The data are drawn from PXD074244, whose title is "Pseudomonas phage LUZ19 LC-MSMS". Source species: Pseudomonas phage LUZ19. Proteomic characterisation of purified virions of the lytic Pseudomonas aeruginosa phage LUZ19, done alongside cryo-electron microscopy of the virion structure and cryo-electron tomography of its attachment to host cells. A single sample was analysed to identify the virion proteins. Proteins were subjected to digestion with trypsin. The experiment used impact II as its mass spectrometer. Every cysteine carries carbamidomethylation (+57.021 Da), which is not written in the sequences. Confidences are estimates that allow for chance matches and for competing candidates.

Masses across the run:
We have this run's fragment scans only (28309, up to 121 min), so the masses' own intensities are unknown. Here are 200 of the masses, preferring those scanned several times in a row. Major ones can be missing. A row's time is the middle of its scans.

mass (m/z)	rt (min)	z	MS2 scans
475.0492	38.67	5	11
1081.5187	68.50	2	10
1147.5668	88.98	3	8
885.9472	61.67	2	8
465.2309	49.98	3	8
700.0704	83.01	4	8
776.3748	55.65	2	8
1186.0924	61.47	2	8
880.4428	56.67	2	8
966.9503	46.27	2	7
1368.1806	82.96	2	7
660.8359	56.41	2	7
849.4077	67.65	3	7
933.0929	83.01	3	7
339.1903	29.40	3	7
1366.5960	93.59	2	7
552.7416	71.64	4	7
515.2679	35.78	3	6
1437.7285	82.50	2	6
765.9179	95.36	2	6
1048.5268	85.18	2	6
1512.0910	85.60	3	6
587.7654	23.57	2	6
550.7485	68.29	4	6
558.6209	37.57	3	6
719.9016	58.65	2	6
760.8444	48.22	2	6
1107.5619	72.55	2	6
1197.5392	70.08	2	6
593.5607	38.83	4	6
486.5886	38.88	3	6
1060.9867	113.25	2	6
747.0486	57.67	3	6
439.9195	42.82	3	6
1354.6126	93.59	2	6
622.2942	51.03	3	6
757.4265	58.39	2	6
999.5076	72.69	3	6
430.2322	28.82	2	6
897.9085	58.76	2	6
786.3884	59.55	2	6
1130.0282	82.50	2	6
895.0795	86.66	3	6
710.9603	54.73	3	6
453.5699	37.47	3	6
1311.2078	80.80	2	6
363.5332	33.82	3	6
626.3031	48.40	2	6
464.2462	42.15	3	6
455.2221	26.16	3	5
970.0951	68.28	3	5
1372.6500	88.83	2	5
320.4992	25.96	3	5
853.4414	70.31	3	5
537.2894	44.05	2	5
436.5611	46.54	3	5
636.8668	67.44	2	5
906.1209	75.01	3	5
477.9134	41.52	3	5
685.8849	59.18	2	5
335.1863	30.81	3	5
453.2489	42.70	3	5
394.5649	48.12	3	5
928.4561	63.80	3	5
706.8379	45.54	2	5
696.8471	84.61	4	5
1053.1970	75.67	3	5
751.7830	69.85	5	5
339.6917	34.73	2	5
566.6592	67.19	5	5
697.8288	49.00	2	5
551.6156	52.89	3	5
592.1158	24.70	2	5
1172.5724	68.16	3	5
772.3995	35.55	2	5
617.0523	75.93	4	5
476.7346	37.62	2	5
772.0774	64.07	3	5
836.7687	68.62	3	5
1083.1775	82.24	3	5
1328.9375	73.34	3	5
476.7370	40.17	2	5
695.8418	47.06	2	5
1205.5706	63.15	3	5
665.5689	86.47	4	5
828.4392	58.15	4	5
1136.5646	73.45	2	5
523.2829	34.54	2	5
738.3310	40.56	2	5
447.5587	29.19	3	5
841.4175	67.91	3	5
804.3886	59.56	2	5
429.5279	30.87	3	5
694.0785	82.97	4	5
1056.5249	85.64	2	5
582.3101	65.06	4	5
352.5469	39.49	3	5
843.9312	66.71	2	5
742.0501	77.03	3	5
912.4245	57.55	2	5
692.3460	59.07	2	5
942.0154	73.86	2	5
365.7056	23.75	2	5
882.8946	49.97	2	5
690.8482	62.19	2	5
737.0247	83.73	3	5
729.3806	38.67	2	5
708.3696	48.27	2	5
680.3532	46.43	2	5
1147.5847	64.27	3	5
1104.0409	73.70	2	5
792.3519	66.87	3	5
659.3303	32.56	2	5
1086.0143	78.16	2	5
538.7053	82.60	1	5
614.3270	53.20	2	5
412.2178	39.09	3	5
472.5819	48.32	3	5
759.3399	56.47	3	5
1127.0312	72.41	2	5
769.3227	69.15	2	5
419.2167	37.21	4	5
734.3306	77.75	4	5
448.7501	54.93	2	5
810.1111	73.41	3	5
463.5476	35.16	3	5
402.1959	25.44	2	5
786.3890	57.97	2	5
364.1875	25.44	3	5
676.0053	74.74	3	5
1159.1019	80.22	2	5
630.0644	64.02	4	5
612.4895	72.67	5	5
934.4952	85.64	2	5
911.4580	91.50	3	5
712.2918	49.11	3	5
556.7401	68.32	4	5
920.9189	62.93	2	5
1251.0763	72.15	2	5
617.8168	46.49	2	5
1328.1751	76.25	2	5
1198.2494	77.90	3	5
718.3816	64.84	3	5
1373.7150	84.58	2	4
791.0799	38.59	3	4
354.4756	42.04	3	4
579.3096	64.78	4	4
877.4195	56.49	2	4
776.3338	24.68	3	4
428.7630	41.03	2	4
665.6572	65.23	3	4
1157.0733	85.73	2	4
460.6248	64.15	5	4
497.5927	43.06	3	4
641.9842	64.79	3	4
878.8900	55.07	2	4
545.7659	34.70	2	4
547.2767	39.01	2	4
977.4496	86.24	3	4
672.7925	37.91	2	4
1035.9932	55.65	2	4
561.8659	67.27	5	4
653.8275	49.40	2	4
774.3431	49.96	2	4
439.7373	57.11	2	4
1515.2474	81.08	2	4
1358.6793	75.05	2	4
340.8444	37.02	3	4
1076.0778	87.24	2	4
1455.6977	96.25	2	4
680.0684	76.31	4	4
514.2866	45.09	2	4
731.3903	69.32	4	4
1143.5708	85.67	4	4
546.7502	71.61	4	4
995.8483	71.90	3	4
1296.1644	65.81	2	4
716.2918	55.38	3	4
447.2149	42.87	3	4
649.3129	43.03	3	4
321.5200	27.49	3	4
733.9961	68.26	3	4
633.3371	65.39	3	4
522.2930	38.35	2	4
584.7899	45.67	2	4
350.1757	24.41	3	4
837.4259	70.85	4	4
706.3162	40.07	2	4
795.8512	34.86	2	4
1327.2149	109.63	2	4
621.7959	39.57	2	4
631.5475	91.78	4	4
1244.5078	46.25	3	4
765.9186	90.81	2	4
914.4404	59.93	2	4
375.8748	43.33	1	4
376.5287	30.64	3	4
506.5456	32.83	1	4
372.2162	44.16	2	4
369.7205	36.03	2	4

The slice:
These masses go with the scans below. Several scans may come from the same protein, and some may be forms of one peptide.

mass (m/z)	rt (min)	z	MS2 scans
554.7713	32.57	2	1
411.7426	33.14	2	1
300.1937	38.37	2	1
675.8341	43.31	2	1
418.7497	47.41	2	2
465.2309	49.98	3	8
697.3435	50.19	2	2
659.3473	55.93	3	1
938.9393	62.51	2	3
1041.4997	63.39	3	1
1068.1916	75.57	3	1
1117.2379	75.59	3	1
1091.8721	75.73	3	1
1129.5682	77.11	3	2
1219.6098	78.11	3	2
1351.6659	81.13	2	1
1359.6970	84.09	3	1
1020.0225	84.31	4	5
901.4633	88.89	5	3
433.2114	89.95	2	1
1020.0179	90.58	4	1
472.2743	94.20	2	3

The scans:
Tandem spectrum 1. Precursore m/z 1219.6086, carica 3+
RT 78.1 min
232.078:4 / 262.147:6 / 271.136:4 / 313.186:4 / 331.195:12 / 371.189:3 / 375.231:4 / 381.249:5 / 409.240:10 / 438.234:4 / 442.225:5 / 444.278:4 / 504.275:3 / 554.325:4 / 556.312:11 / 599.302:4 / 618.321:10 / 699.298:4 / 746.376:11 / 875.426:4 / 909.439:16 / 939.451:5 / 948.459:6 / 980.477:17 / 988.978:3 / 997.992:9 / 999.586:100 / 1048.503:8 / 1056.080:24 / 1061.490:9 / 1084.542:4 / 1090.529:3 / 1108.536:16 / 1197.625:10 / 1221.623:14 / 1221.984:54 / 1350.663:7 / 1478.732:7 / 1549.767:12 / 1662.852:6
Assignments: 980.477 [y8]; 909.439 [y7]; 1108.536 [y9]; 1221.623 [y10]; 1549.767 [y13]; 746.376 [y6]; 1197.625 [b11]; 618.321 [y5]; 997.992 [b19++]; 1478.732 [y12]; 1350.663 [y11]; 948.459 [b18++]; 262.147 [y2]; 1662.852 [y14]; 939.451 [b18-H2O++]; 438.234 [b5-NH3]; 1084.542 [b10]; 375.231 [y3]; 313.186 [int. IAQ]; 875.426 [b17-H2O++]; 271.136 [b3]; 554.325 [b6]; 371.189 [int. QEL]; 504.275 [y4]; 1090.529 [y9-H2O]; 988.978 [b19-H2O++]
Plausible peptides: {"QAALAVYTHEIGPDETAQVIAQELQAYQNELSR": "very strong, 99%"}

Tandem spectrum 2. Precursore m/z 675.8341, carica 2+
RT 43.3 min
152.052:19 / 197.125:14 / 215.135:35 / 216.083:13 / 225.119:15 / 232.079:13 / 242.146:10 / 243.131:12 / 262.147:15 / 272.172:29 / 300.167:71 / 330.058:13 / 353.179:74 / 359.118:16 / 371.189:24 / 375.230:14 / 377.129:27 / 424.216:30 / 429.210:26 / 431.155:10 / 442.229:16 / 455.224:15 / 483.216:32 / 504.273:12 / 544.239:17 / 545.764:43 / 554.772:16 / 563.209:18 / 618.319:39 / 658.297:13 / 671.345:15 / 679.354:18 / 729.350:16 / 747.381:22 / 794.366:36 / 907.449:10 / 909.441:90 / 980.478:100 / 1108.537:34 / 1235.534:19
Compared with scan 1, this peptide measures about 2306.15 Da lighter. Recurring here: that scan's y2, y3, y4, y5, y7, y8 and y9.
Assignments: 980.478 [y8]; 909.441 [y7]; 353.179 [b3-H2O]; 545.764 [y9-H2O++]; 618.319 [y5]; 215.135 [a2]; 1108.537 [y9]; 424.216 [b4-H2O]; 371.189 [b3]; 729.350 [y6-NH3]; 442.229 [b4]; 554.772 [y9++]; 225.119 [b2-H2O]; 262.147 [y2]; 455.224 [y7++]; 375.230 [y3]; 504.273 [y4]; 243.131 [b2]
Plausible peptides: {"ELQAYQNELSR": "very strong, 99%"}

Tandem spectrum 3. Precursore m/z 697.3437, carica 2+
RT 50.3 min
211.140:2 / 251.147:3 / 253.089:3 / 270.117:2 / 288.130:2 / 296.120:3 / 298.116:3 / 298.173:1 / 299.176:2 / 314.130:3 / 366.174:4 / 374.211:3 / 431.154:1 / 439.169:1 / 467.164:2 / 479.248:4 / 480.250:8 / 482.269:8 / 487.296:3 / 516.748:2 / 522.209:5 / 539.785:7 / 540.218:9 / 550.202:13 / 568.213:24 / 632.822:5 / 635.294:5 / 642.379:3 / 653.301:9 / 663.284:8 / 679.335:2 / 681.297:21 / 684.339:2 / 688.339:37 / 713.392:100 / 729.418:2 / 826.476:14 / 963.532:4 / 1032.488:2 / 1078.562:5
Assignments: 713.392 [y6]; 688.339 [precursor-H2O++]; 568.213 [b4]; 681.297 [b5]; 826.476 [y7]; 550.202 [b4-H2O]; 653.301 [a5]; 540.218 [a4]; 482.269 [y8++]; 663.284 [b5-H2O]; 539.785 [y9++]; 1078.562 [y9]; 632.822 [y10++]; 963.532 [y8]; 366.174 [int. DHI]; 374.211 [y3]; 487.296 [y4]; 298.116 [b2-H2O]; 288.130 [a2]; 431.154 [b3]; 439.169 [int. WDH]
Plausible peptides: {"EWDHIPEIAQR": "very strong, 99%"}

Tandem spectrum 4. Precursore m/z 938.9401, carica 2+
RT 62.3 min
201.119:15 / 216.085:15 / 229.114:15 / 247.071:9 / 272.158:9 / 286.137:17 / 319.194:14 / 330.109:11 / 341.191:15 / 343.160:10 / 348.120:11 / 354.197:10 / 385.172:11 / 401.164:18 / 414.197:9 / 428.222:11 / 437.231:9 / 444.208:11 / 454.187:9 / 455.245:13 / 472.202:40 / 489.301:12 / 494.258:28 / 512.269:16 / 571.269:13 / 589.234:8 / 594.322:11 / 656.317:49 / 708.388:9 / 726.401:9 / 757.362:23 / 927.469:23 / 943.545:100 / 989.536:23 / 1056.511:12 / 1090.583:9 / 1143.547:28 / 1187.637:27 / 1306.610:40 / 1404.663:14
Assignments: no assignments
Plausible peptides: unknown

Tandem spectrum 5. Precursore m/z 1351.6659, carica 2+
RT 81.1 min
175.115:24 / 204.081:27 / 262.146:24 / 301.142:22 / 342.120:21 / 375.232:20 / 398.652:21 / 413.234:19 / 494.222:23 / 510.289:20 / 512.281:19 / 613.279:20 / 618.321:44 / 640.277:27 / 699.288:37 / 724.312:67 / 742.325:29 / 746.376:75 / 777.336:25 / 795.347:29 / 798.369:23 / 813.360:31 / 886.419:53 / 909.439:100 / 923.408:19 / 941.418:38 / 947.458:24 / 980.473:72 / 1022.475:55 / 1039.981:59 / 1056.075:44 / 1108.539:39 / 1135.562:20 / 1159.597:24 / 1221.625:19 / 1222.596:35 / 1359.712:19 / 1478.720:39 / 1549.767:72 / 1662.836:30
Compared with scan 1, the neutral mass is about 954.49 Da lighter. The peaks in common include that scan's y6, y7, y8, y9, y10, y12, y13 and y14.
Assignments: 909.439 [y7]; 746.376 [y6]; 1549.767 [y13]; 980.473 [y8]; 724.312 [b7-H2O]; 1022.475 [b10-H2O]; 618.321 [y5]; 1478.720 [y12]; 1108.539 [y9]; 941.418 [b9]; 813.360 [b8]; 1662.836 [y14]; 795.347 [b8-H2O]; 742.325 [b7]; 262.146 [y2]; 494.222 [b5-H2O]; 375.232 [y3]; 1135.562 [b11-H2O]; 1221.625 [y10]; 923.408 [b9-H2O]
Plausible peptides: {"EIGPDETAQVIAQELQAYQNELSR": "very strong, 99%"}

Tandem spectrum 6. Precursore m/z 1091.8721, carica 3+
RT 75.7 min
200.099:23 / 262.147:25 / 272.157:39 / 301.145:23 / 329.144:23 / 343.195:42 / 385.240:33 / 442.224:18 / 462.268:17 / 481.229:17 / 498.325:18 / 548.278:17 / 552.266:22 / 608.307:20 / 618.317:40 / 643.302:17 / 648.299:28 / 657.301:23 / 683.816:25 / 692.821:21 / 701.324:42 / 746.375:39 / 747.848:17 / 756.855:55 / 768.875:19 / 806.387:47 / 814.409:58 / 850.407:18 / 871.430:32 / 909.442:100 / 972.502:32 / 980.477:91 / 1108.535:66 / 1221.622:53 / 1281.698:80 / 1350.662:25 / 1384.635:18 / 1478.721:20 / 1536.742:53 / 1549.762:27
Against scan 1, this peptide measures about 383.21 Da lighter. Shared peaks include that scan's y6, y7, y8, y9, y10, y11, y12 and y13. Moved by the same mass, divided by the ion's charge: scan 1's b10 to 701.324 (b6 here), b11 to 814.409 (b7 here), b18++ to 756.855 (b14++ here), b19++ to 806.387 (b15++ here).
Assignments: 909.442 [y7]; 980.477 [y8]; 1108.535 [y9]; 814.409 [b7]; 756.855 [b14++]; 1221.622 [y10]; 806.387 [b15++]; 701.324 [b6]; 618.317 [y5]; 746.375 [y6]; 972.502 [y17-NH3++]; 871.430 [b8]; 648.299 [b12-H2O++]; 1549.762 [y13]; 683.816 [b13-H2O++]; 1350.662 [y11]; 262.147 [y2]; 329.144 [int. AQE]; 657.301 [b12++]; 692.821 [b13++]; 1478.721 [y12]; 1384.635 [b13]; 747.848 [b14-H2O++]
Plausible peptides: {"AVYTHEIGPDETAQVIAQELQAYQNELSR": "very strong, 99%"}

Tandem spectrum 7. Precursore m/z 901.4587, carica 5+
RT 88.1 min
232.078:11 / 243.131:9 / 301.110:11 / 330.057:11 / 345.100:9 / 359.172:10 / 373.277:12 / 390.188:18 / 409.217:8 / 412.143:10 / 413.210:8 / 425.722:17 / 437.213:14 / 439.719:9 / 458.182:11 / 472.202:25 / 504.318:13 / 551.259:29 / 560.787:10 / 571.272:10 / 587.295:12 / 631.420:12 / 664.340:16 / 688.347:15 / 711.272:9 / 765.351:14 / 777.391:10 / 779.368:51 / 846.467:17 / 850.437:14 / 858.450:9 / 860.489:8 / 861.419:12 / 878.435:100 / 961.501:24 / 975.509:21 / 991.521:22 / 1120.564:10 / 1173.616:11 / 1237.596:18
Assignments: no assignments
Plausible peptides: no peptide assigned

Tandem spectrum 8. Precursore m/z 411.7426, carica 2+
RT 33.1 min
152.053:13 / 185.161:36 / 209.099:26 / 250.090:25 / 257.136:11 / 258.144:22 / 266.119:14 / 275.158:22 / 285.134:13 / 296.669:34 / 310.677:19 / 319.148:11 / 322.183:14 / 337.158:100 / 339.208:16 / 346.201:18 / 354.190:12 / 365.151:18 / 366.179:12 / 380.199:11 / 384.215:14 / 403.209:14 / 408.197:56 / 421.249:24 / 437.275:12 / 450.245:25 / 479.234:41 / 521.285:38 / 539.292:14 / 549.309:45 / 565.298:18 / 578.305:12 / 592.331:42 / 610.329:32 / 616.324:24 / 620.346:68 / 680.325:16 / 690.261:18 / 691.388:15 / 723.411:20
Assignments: 337.158 [int. AHQ]; 620.346 [b6]; 408.197 [int. AHQA]; 549.309 [b5]; 185.161 [a2]; 610.329 [y6]; 450.245 [int. IAHQ]; 421.249 [b4]; 275.158 [b5++]; 723.411 [y7]; 310.677 [b6++]; 346.201 [b7++]; 691.388 [b7]; 322.183 [int. IAH]; 539.292 [y5]
Plausible peptides: {"VIAHQAAL": "very strong, 99%"}

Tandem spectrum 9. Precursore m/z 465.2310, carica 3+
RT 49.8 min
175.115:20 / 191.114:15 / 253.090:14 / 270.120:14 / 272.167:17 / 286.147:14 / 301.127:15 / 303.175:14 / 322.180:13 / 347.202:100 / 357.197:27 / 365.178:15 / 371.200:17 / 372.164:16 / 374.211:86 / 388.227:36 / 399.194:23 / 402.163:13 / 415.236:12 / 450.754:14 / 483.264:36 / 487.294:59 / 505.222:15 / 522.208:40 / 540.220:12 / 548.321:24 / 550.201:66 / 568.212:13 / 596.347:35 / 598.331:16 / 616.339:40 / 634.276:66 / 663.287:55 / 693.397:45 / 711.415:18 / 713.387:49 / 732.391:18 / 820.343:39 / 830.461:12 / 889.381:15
The same neutral mass as scan 3, in a different charge state and at about the same time. Recurring here: that scan's b4, y3, y4 and y6.
Assignments: 374.211 [y3]; 550.201 [b4-H2O]; 487.294 [y4]; 663.287 [b5-H2O]; 713.387 [y6]; 616.339 [y5]; 357.197 [y6++]; 175.115 [y1]; 598.331 [y5-H2O]; 889.381 [b7-H2O]; 303.175 [y2]; 286.147 [y2-NH3]; 568.212 [b4]
Plausible peptides: {"EWDHIPEIAQR": "very strong, 99%"}

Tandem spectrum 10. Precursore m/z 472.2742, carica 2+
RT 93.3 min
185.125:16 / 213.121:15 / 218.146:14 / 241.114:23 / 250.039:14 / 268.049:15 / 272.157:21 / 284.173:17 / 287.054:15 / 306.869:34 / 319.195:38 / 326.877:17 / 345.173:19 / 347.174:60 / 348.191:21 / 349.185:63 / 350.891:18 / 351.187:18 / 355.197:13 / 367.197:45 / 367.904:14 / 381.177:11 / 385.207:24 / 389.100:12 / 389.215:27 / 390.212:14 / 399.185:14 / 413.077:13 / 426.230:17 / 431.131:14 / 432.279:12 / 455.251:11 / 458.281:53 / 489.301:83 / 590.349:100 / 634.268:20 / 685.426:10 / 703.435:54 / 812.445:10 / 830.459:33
Assignments: no assignments
Plausible peptides: no peptide assigned

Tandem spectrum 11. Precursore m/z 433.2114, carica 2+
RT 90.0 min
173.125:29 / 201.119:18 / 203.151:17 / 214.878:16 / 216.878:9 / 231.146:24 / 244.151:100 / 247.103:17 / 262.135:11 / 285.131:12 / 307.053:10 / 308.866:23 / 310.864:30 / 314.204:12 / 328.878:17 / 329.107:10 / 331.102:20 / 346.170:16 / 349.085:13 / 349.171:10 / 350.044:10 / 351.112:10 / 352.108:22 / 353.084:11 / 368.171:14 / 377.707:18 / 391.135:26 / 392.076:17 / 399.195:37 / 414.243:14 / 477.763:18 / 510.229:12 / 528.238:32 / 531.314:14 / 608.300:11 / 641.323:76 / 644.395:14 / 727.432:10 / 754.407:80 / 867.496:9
Assignments: no assignments
Plausible peptides: not identified

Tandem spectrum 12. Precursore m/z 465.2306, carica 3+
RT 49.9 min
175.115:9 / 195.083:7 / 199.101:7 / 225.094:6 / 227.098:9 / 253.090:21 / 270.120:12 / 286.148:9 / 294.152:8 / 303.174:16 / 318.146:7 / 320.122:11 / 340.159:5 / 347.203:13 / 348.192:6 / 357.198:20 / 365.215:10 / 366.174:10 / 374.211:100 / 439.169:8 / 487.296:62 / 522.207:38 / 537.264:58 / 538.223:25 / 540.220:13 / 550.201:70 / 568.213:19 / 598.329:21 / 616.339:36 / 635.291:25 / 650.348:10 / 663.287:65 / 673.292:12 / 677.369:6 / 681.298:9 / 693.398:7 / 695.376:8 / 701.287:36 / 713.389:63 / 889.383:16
The same precursor as scan 9 and at about the same time. Recurring here: scan 9's b4, y1, y2, y3, y4, y5, y6 and y6++.
Assignments: 374.211 [y3]; 550.201 [b4-H2O]; 663.287 [b5-H2O]; 713.389 [y6]; 487.296 [y4]; 616.339 [y5]; 253.090 [int. DH]; 598.329 [y5-H2O]; 357.198 [y6++]; 568.213 [b4]; 889.383 [b7-H2O]; 303.174 [y2]; 540.220 [a4]; 366.174 [int. DHI]; 681.298 [b5]; 175.115 [y1]; 286.148 [y2-NH3]; 439.169 [int. WDH]; 695.376 [y6-H2O]; 348.192 [y6-H2O++]
Plausible peptides: {"EWDHIPEIAQR": "very strong, 99%"}

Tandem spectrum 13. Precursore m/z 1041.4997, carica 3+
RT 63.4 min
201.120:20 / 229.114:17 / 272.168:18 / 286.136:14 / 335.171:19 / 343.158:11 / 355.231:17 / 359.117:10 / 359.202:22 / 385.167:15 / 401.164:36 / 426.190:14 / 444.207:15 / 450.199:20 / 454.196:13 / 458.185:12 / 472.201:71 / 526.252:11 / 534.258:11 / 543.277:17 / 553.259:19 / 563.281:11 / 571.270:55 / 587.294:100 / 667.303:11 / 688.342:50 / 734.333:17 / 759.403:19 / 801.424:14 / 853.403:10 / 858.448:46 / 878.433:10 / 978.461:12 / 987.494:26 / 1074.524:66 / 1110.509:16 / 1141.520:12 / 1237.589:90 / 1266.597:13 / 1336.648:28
Assignments: no assignments
Plausible peptides: not identified

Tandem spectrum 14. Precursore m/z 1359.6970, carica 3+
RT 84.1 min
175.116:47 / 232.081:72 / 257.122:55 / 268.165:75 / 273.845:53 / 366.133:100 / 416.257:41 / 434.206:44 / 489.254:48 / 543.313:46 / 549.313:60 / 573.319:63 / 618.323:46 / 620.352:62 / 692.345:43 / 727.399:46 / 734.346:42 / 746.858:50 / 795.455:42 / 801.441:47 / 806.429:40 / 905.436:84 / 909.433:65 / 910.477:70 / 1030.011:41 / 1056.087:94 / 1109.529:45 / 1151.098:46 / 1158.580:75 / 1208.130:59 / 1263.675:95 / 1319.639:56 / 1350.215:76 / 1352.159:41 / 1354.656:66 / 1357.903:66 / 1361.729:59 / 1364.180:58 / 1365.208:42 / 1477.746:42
Against scan 1, the neutral mass is about 420.27 Da heavier. The peaks in common include scan 1's y5 and y7. Shifted by that mass, divided by the ion's charge: that scan's b18++ to 1158.580 (b22++ here), b19++ to 1208.130 (b23++ here).
Assignments: 1158.580 [b22++]; 909.433 [y7]; 620.352 [b6]; 549.313 [b5]; 1208.130 [b23++]; 175.116 [y1]; 618.323 [y5]
Plausible peptides: {"VIAHQAALAVYTHEIGPDETAQVIAQELQAYQNELSR": "weak, 60%"}

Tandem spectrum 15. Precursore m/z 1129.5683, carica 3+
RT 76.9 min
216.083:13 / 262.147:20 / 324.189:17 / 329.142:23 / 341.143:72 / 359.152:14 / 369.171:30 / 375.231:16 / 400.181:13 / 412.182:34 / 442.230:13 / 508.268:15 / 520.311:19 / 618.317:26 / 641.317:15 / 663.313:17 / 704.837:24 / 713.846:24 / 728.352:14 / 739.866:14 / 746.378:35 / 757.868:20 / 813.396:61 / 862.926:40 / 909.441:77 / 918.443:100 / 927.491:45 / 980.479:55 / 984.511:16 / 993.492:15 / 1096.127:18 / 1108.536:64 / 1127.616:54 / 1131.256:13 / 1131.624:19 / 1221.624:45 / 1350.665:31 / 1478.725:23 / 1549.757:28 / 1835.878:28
Relative to scan 6, the neutral mass is about 113.09 Da heavier. Shared peaks include scan 6's y6, y7, y8, y9, y10, y11, y12 and y13. Shifted by that mass, divided by the ion's charge: scan 6's b7 to 927.491 (b8 here), b8 to 984.511 (b9 here), b12++ to 713.846 (b13++ here), b14++ to 813.396 (b15++ here), b15++ to 862.926 (b16++ here).
Assignments: 909.441 [y7]; 1108.536 [y9]; 813.396 [b15++]; 980.479 [y8]; 927.491 [b8]; 1221.624 [y10]; 862.926 [b16++]; 746.378 [y6]; 1350.665 [y11]; 1549.757 [y13]; 618.317 [y5]; 704.837 [b13-H2O++]; 713.846 [b13++]; 1478.725 [y12]; 262.147 [y2]; 663.313 [b12++]; 375.231 [y3]; 984.511 [b9]; 739.866 [y12++]; 442.230 [int. IAQE]
Plausible peptides: {"LAVYTHEIGPDETAQVIAQELQAYQNELSR": "very strong, 99%"}

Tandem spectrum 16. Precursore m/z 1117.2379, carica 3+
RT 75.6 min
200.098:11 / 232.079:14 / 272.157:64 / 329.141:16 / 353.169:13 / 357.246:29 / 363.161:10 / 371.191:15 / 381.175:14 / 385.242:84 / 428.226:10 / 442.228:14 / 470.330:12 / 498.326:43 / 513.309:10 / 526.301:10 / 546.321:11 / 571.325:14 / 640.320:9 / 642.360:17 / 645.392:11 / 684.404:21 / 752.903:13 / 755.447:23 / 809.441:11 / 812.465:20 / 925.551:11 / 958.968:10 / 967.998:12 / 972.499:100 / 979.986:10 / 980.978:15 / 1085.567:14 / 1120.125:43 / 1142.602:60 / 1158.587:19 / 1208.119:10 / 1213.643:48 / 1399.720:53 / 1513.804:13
Assignments: 1158.587 [b22++]; 381.175 [y3]; 752.903 [b14++]; 809.441 [b15++]; 1208.119 [b23++]
Plausible peptides: {"VIAHQAALAVYTHEIGPDETAQVIAQELQAY": "weak, 60%"}

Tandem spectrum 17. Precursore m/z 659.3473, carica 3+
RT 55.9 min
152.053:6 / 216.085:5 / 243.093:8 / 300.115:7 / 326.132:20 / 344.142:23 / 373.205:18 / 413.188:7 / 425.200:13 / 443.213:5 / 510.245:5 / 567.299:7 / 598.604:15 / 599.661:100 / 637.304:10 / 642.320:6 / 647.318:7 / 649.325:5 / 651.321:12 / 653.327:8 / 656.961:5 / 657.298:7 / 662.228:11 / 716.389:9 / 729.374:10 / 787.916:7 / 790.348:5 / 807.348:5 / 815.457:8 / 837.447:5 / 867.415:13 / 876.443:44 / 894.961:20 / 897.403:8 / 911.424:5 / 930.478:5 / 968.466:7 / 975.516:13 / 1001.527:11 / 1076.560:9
Assignments: no assignments
Plausible peptides: none found

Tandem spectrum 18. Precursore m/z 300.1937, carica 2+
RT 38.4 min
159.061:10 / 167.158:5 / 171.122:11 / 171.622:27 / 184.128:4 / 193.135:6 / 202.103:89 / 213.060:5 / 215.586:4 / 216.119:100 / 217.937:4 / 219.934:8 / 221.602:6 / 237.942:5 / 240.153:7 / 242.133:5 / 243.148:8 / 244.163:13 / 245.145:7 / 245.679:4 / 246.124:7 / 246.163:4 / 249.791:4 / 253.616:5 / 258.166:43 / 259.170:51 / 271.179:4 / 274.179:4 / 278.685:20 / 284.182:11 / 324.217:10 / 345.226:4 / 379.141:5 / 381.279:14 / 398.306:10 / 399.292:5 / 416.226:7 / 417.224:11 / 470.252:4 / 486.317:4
Assignments: no assignments
Plausible peptides: unknown

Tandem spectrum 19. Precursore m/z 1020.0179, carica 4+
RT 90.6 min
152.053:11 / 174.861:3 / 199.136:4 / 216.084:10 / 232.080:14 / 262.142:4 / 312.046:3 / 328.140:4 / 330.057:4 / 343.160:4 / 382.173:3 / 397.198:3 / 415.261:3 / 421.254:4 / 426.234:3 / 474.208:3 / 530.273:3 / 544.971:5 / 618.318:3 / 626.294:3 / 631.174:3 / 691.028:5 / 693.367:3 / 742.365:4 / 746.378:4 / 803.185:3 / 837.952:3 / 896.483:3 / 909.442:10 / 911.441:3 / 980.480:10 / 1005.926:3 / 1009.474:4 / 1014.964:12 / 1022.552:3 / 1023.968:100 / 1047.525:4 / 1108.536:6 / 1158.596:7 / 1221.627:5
Compared with scan 1, this peptide measures about 420.24 Da heavier. Shared peaks include scan 1's y5, y6, y7, y8, y9 and y10.
Assignments: 909.442 [y7]; 980.480 [y8]; 1108.536 [y9]; 1221.627 [y10]; 746.378 [y6]; 421.254 [b4]; 618.318 [y5]; 837.952 [b16++]
Plausible peptides: {"VIAHQAALAVYTHEIGPDETAQVIAQELQAYQNELSR": "strong, 90%"}

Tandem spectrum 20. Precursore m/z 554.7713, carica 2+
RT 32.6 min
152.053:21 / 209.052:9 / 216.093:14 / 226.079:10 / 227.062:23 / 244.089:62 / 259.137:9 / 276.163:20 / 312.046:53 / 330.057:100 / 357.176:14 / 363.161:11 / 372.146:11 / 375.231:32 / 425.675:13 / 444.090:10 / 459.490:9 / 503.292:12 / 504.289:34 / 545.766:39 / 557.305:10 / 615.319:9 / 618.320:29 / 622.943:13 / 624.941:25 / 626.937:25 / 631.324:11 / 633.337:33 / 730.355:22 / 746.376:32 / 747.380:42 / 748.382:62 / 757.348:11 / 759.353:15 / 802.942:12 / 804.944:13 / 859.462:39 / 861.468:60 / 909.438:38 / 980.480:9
Against scan 2, the neutral mass is about 242.13 Da lighter. Recurring here: scan 2's y3, y5, y7 and y8.
Assignments: 545.766 [precursor-H2O++]; 909.438 [y7]; 375.231 [y3]; 746.376 [y6]; 618.320 [y5]; 363.161 [b3]; 980.480 [y8]
Plausible peptides: {"QAYQNELSR": "very strong, 99%"}

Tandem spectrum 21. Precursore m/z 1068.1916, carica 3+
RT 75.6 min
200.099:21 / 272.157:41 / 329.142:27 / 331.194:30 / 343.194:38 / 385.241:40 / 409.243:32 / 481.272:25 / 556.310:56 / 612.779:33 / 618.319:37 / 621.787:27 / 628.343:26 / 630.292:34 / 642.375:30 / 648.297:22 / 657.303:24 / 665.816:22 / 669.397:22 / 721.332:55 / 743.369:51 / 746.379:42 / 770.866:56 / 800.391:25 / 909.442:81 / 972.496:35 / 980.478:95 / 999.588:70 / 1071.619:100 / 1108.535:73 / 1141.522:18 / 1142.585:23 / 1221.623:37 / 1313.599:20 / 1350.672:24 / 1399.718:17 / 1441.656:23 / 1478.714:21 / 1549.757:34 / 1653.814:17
Compared with scan 6, the neutral mass is about 71.04 Da lighter. Shared peaks include scan 6's y6, y7, y8, y9, y10, y11, y12 and y13. Moved by the same mass, divided by the ion's charge: scan 6's b6 to 630.292 (b5 here), b7 to 743.369 (b6 here), b8 to 800.391 (b7 here), b12++ to 621.787 (b11++ here), b13 to 1313.599 (b12 here).
Assignments: 980.478 [y8]; 909.442 [y7]; 1108.535 [y9]; 770.866 [b14++]; 721.332 [b13++]; 743.369 [b6]; 746.379 [y6]; 1221.623 [y10]; 618.319 [y5]; 972.496 [y17-NH3++]; 1549.757 [y13]; 630.292 [b5]; 612.779 [b11-H2O++]; 621.787 [b11++]; 329.142 [int. AQE]; 800.391 [b7]; 1350.672 [y11]; 657.303 [b12++]; 1441.656 [b13]; 648.297 [b12-H2O++]; 1478.714 [y12]; 1313.599 [b12]; 1141.522 [b10]; 1653.814 [b15]
Plausible peptides: {"VYTHEIGPDETAQVIAQELQAYQNELSR": "very strong, 99%"}

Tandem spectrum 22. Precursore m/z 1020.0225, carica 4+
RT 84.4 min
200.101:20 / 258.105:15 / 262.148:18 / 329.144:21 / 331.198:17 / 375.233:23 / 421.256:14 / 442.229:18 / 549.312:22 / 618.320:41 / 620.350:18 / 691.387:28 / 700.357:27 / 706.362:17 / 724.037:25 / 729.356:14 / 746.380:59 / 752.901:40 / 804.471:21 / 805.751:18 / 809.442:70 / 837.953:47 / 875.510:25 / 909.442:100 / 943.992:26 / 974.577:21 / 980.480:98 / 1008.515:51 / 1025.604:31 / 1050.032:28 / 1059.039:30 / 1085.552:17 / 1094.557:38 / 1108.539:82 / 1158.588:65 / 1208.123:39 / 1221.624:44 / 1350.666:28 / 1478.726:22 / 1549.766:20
The same precursor as scan 19, but 6 min earlier. Shared peaks include that scan's b4, b16++, y5, y6, y7, y8, y9 and y10.
Assignments: 909.442 [y7]; 980.480 [y8]; 1108.539 [y9]; 809.442 [b15++]; 1158.588 [b22++]; 746.380 [y6]; 1008.515 [b19++]; 837.953 [b16++]; 1221.624 [y10]; 618.320 [y5]; 752.901 [b14++]; 1208.123 [b23++]; 1094.557 [b21++]; 1059.039 [b20++]; 1050.032 [b20-H2O++]; 691.387 [b7]; 1350.666 [y11]; 943.992 [b18++]; 875.510 [b9]; 375.233 [y3]; 549.312 [b5]; 1478.726 [y12]; 329.144 [int. AQE]; 974.577 [b10]; 804.471 [b8]; 1549.766 [y13]; 805.751 [b23+++]; 262.148 [y2]; 442.229 [int. IAQE]; 620.350 [b6]; 1085.552 [b21-H2O++]; 706.362 [b20+++]; 729.356 [y6-NH3]; 421.256 [b4]
Plausible peptides: {"VIAHQAALAVYTHEIGPDETAQVIAQELQAYQNELSR": "very strong, 99%"}

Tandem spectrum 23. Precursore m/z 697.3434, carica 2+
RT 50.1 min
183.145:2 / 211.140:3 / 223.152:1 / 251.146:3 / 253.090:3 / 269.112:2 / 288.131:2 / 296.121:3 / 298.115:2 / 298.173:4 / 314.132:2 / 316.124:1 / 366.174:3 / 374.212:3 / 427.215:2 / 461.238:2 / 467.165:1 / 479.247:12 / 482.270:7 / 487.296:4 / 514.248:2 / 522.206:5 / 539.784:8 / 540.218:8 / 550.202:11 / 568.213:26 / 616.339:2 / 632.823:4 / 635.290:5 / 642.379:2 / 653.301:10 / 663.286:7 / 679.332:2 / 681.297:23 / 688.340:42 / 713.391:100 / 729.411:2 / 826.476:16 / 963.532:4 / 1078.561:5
The same precursor as scan 3 and at about the same time. Shared peaks include scan 3's y4, y6, y7, y8, y8++, y9, y9++ and y10++.
Assignments: 713.391 [y6]; 688.340 [precursor-H2O++]; 568.213 [b4]; 681.297 [b5]; 826.476 [y7]; 550.202 [b4-H2O]; 653.301 [a5]; 540.218 [a4]; 539.784 [y9++]; 663.286 [b5-H2O]; 482.270 [y8++]; 1078.561 [y9]; 963.532 [y8]; 632.823 [y10++]; 487.296 [y4]; 366.174 [int. DHI]; 374.212 [y3]; 253.090 [int. DH]; 288.131 [a2]; 298.115 [b2-H2O]; 616.339 [y5]
Plausible peptides: {"EWDHIPEIAQR": "very strong, 99%"}

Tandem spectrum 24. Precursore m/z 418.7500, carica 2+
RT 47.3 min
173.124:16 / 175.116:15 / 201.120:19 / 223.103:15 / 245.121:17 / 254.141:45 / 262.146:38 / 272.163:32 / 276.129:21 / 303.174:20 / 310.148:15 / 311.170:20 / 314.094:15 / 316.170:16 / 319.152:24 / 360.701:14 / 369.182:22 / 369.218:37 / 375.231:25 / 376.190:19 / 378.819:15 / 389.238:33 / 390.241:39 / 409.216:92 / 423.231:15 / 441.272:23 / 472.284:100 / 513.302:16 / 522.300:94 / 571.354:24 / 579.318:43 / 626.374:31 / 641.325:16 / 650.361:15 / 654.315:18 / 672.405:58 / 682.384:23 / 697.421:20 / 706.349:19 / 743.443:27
Assignments: no assignments
Plausible peptides: no reliable match

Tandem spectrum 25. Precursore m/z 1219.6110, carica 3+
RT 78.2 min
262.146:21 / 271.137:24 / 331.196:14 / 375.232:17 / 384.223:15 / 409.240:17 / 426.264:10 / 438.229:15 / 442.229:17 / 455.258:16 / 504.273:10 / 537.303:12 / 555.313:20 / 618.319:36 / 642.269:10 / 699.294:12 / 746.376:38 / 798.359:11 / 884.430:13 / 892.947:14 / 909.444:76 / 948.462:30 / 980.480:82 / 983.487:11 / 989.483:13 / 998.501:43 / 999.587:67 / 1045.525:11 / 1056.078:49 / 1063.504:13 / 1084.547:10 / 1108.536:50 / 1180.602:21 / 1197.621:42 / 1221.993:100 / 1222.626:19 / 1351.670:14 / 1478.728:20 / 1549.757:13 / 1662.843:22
The same precursor as scan 1 and at about the same time. Recurring here: scan 1's y5, y6, y7, y8, y9, y12, y13 and y14.
Assignments: 980.480 [y8]; 909.444 [y7]; 1108.536 [y9]; 1197.621 [b11]; 746.376 [y6]; 618.319 [y5]; 948.462 [b18++]; 271.137 [b3]; 1662.843 [y14]; 262.146 [y2]; 1180.602 [b11-NH3]; 1478.728 [y12]; 442.229 [int. IAQE]; 375.232 [y3]; 455.258 [b5]; 438.229 [b5-NH3]; 384.223 [b4]; 1351.670 [y24++]; 989.483 [b19-NH3++]; 1549.757 [y13]; 884.430 [b17++]; 537.303 [b6-NH3]; 1045.525 [b20-H2O++]; 642.269 [int. PDETAQ]; 1084.547 [b10]; 504.273 [y4]
Plausible peptides: {"QAALAVYTHEIGPDETAQVIAQELQAYQNELSR": "very strong, 99%"}

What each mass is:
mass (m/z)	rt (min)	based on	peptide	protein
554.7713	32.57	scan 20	QAYQNELSR	gp33
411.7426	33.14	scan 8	VIAHQAAL	gp33
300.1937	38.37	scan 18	unassigned	-
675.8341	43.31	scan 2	ELQAYQNELSR	gp33
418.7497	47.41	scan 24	unassigned	-
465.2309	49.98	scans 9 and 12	EWDHIPEIAQR	gp33
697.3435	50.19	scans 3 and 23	EWDHIPEIAQR	gp33
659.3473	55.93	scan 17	unassigned	-
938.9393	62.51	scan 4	unassigned	-
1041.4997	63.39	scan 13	unassigned	-
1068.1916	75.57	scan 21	VYTHEIGPDETAQVIAQELQAYQNELSR	gp33
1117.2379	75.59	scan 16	VIAHQAALAVYTHEIGPDETAQVIAQELQAY (uncertain)	gp33, if the peptide is right
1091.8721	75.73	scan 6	AVYTHEIGPDETAQVIAQELQAYQNELSR	gp33
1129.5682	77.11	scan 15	LAVYTHEIGPDETAQVIAQELQAYQNELSR	gp33
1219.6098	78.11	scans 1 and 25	QAALAVYTHEIGPDETAQVIAQELQAYQNELSR	gp33
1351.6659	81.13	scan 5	EIGPDETAQVIAQELQAYQNELSR	gp33
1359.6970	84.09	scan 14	VIAHQAALAVYTHEIGPDETAQVIAQELQAYQNELSR (uncertain)	gp33, if the peptide is right
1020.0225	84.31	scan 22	VIAHQAALAVYTHEIGPDETAQVIAQELQAYQNELSR	gp33
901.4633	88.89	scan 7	unassigned	-
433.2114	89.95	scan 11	unassigned	-
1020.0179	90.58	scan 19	VIAHQAALAVYTHEIGPDETAQVIAQELQAYQNELSR	gp33
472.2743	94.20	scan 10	unassigned	-

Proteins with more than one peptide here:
- Scans 1, 2, 3, 5, 6, 8, 9, 12, 15, 19, 20, 21, 22, 23 and 25: 10 peptides of Tail tubular protein A (gp33, A9J7B9). These scans cover residues 112-159 of its 184 residues. Scans 14 and 16 may belong here too.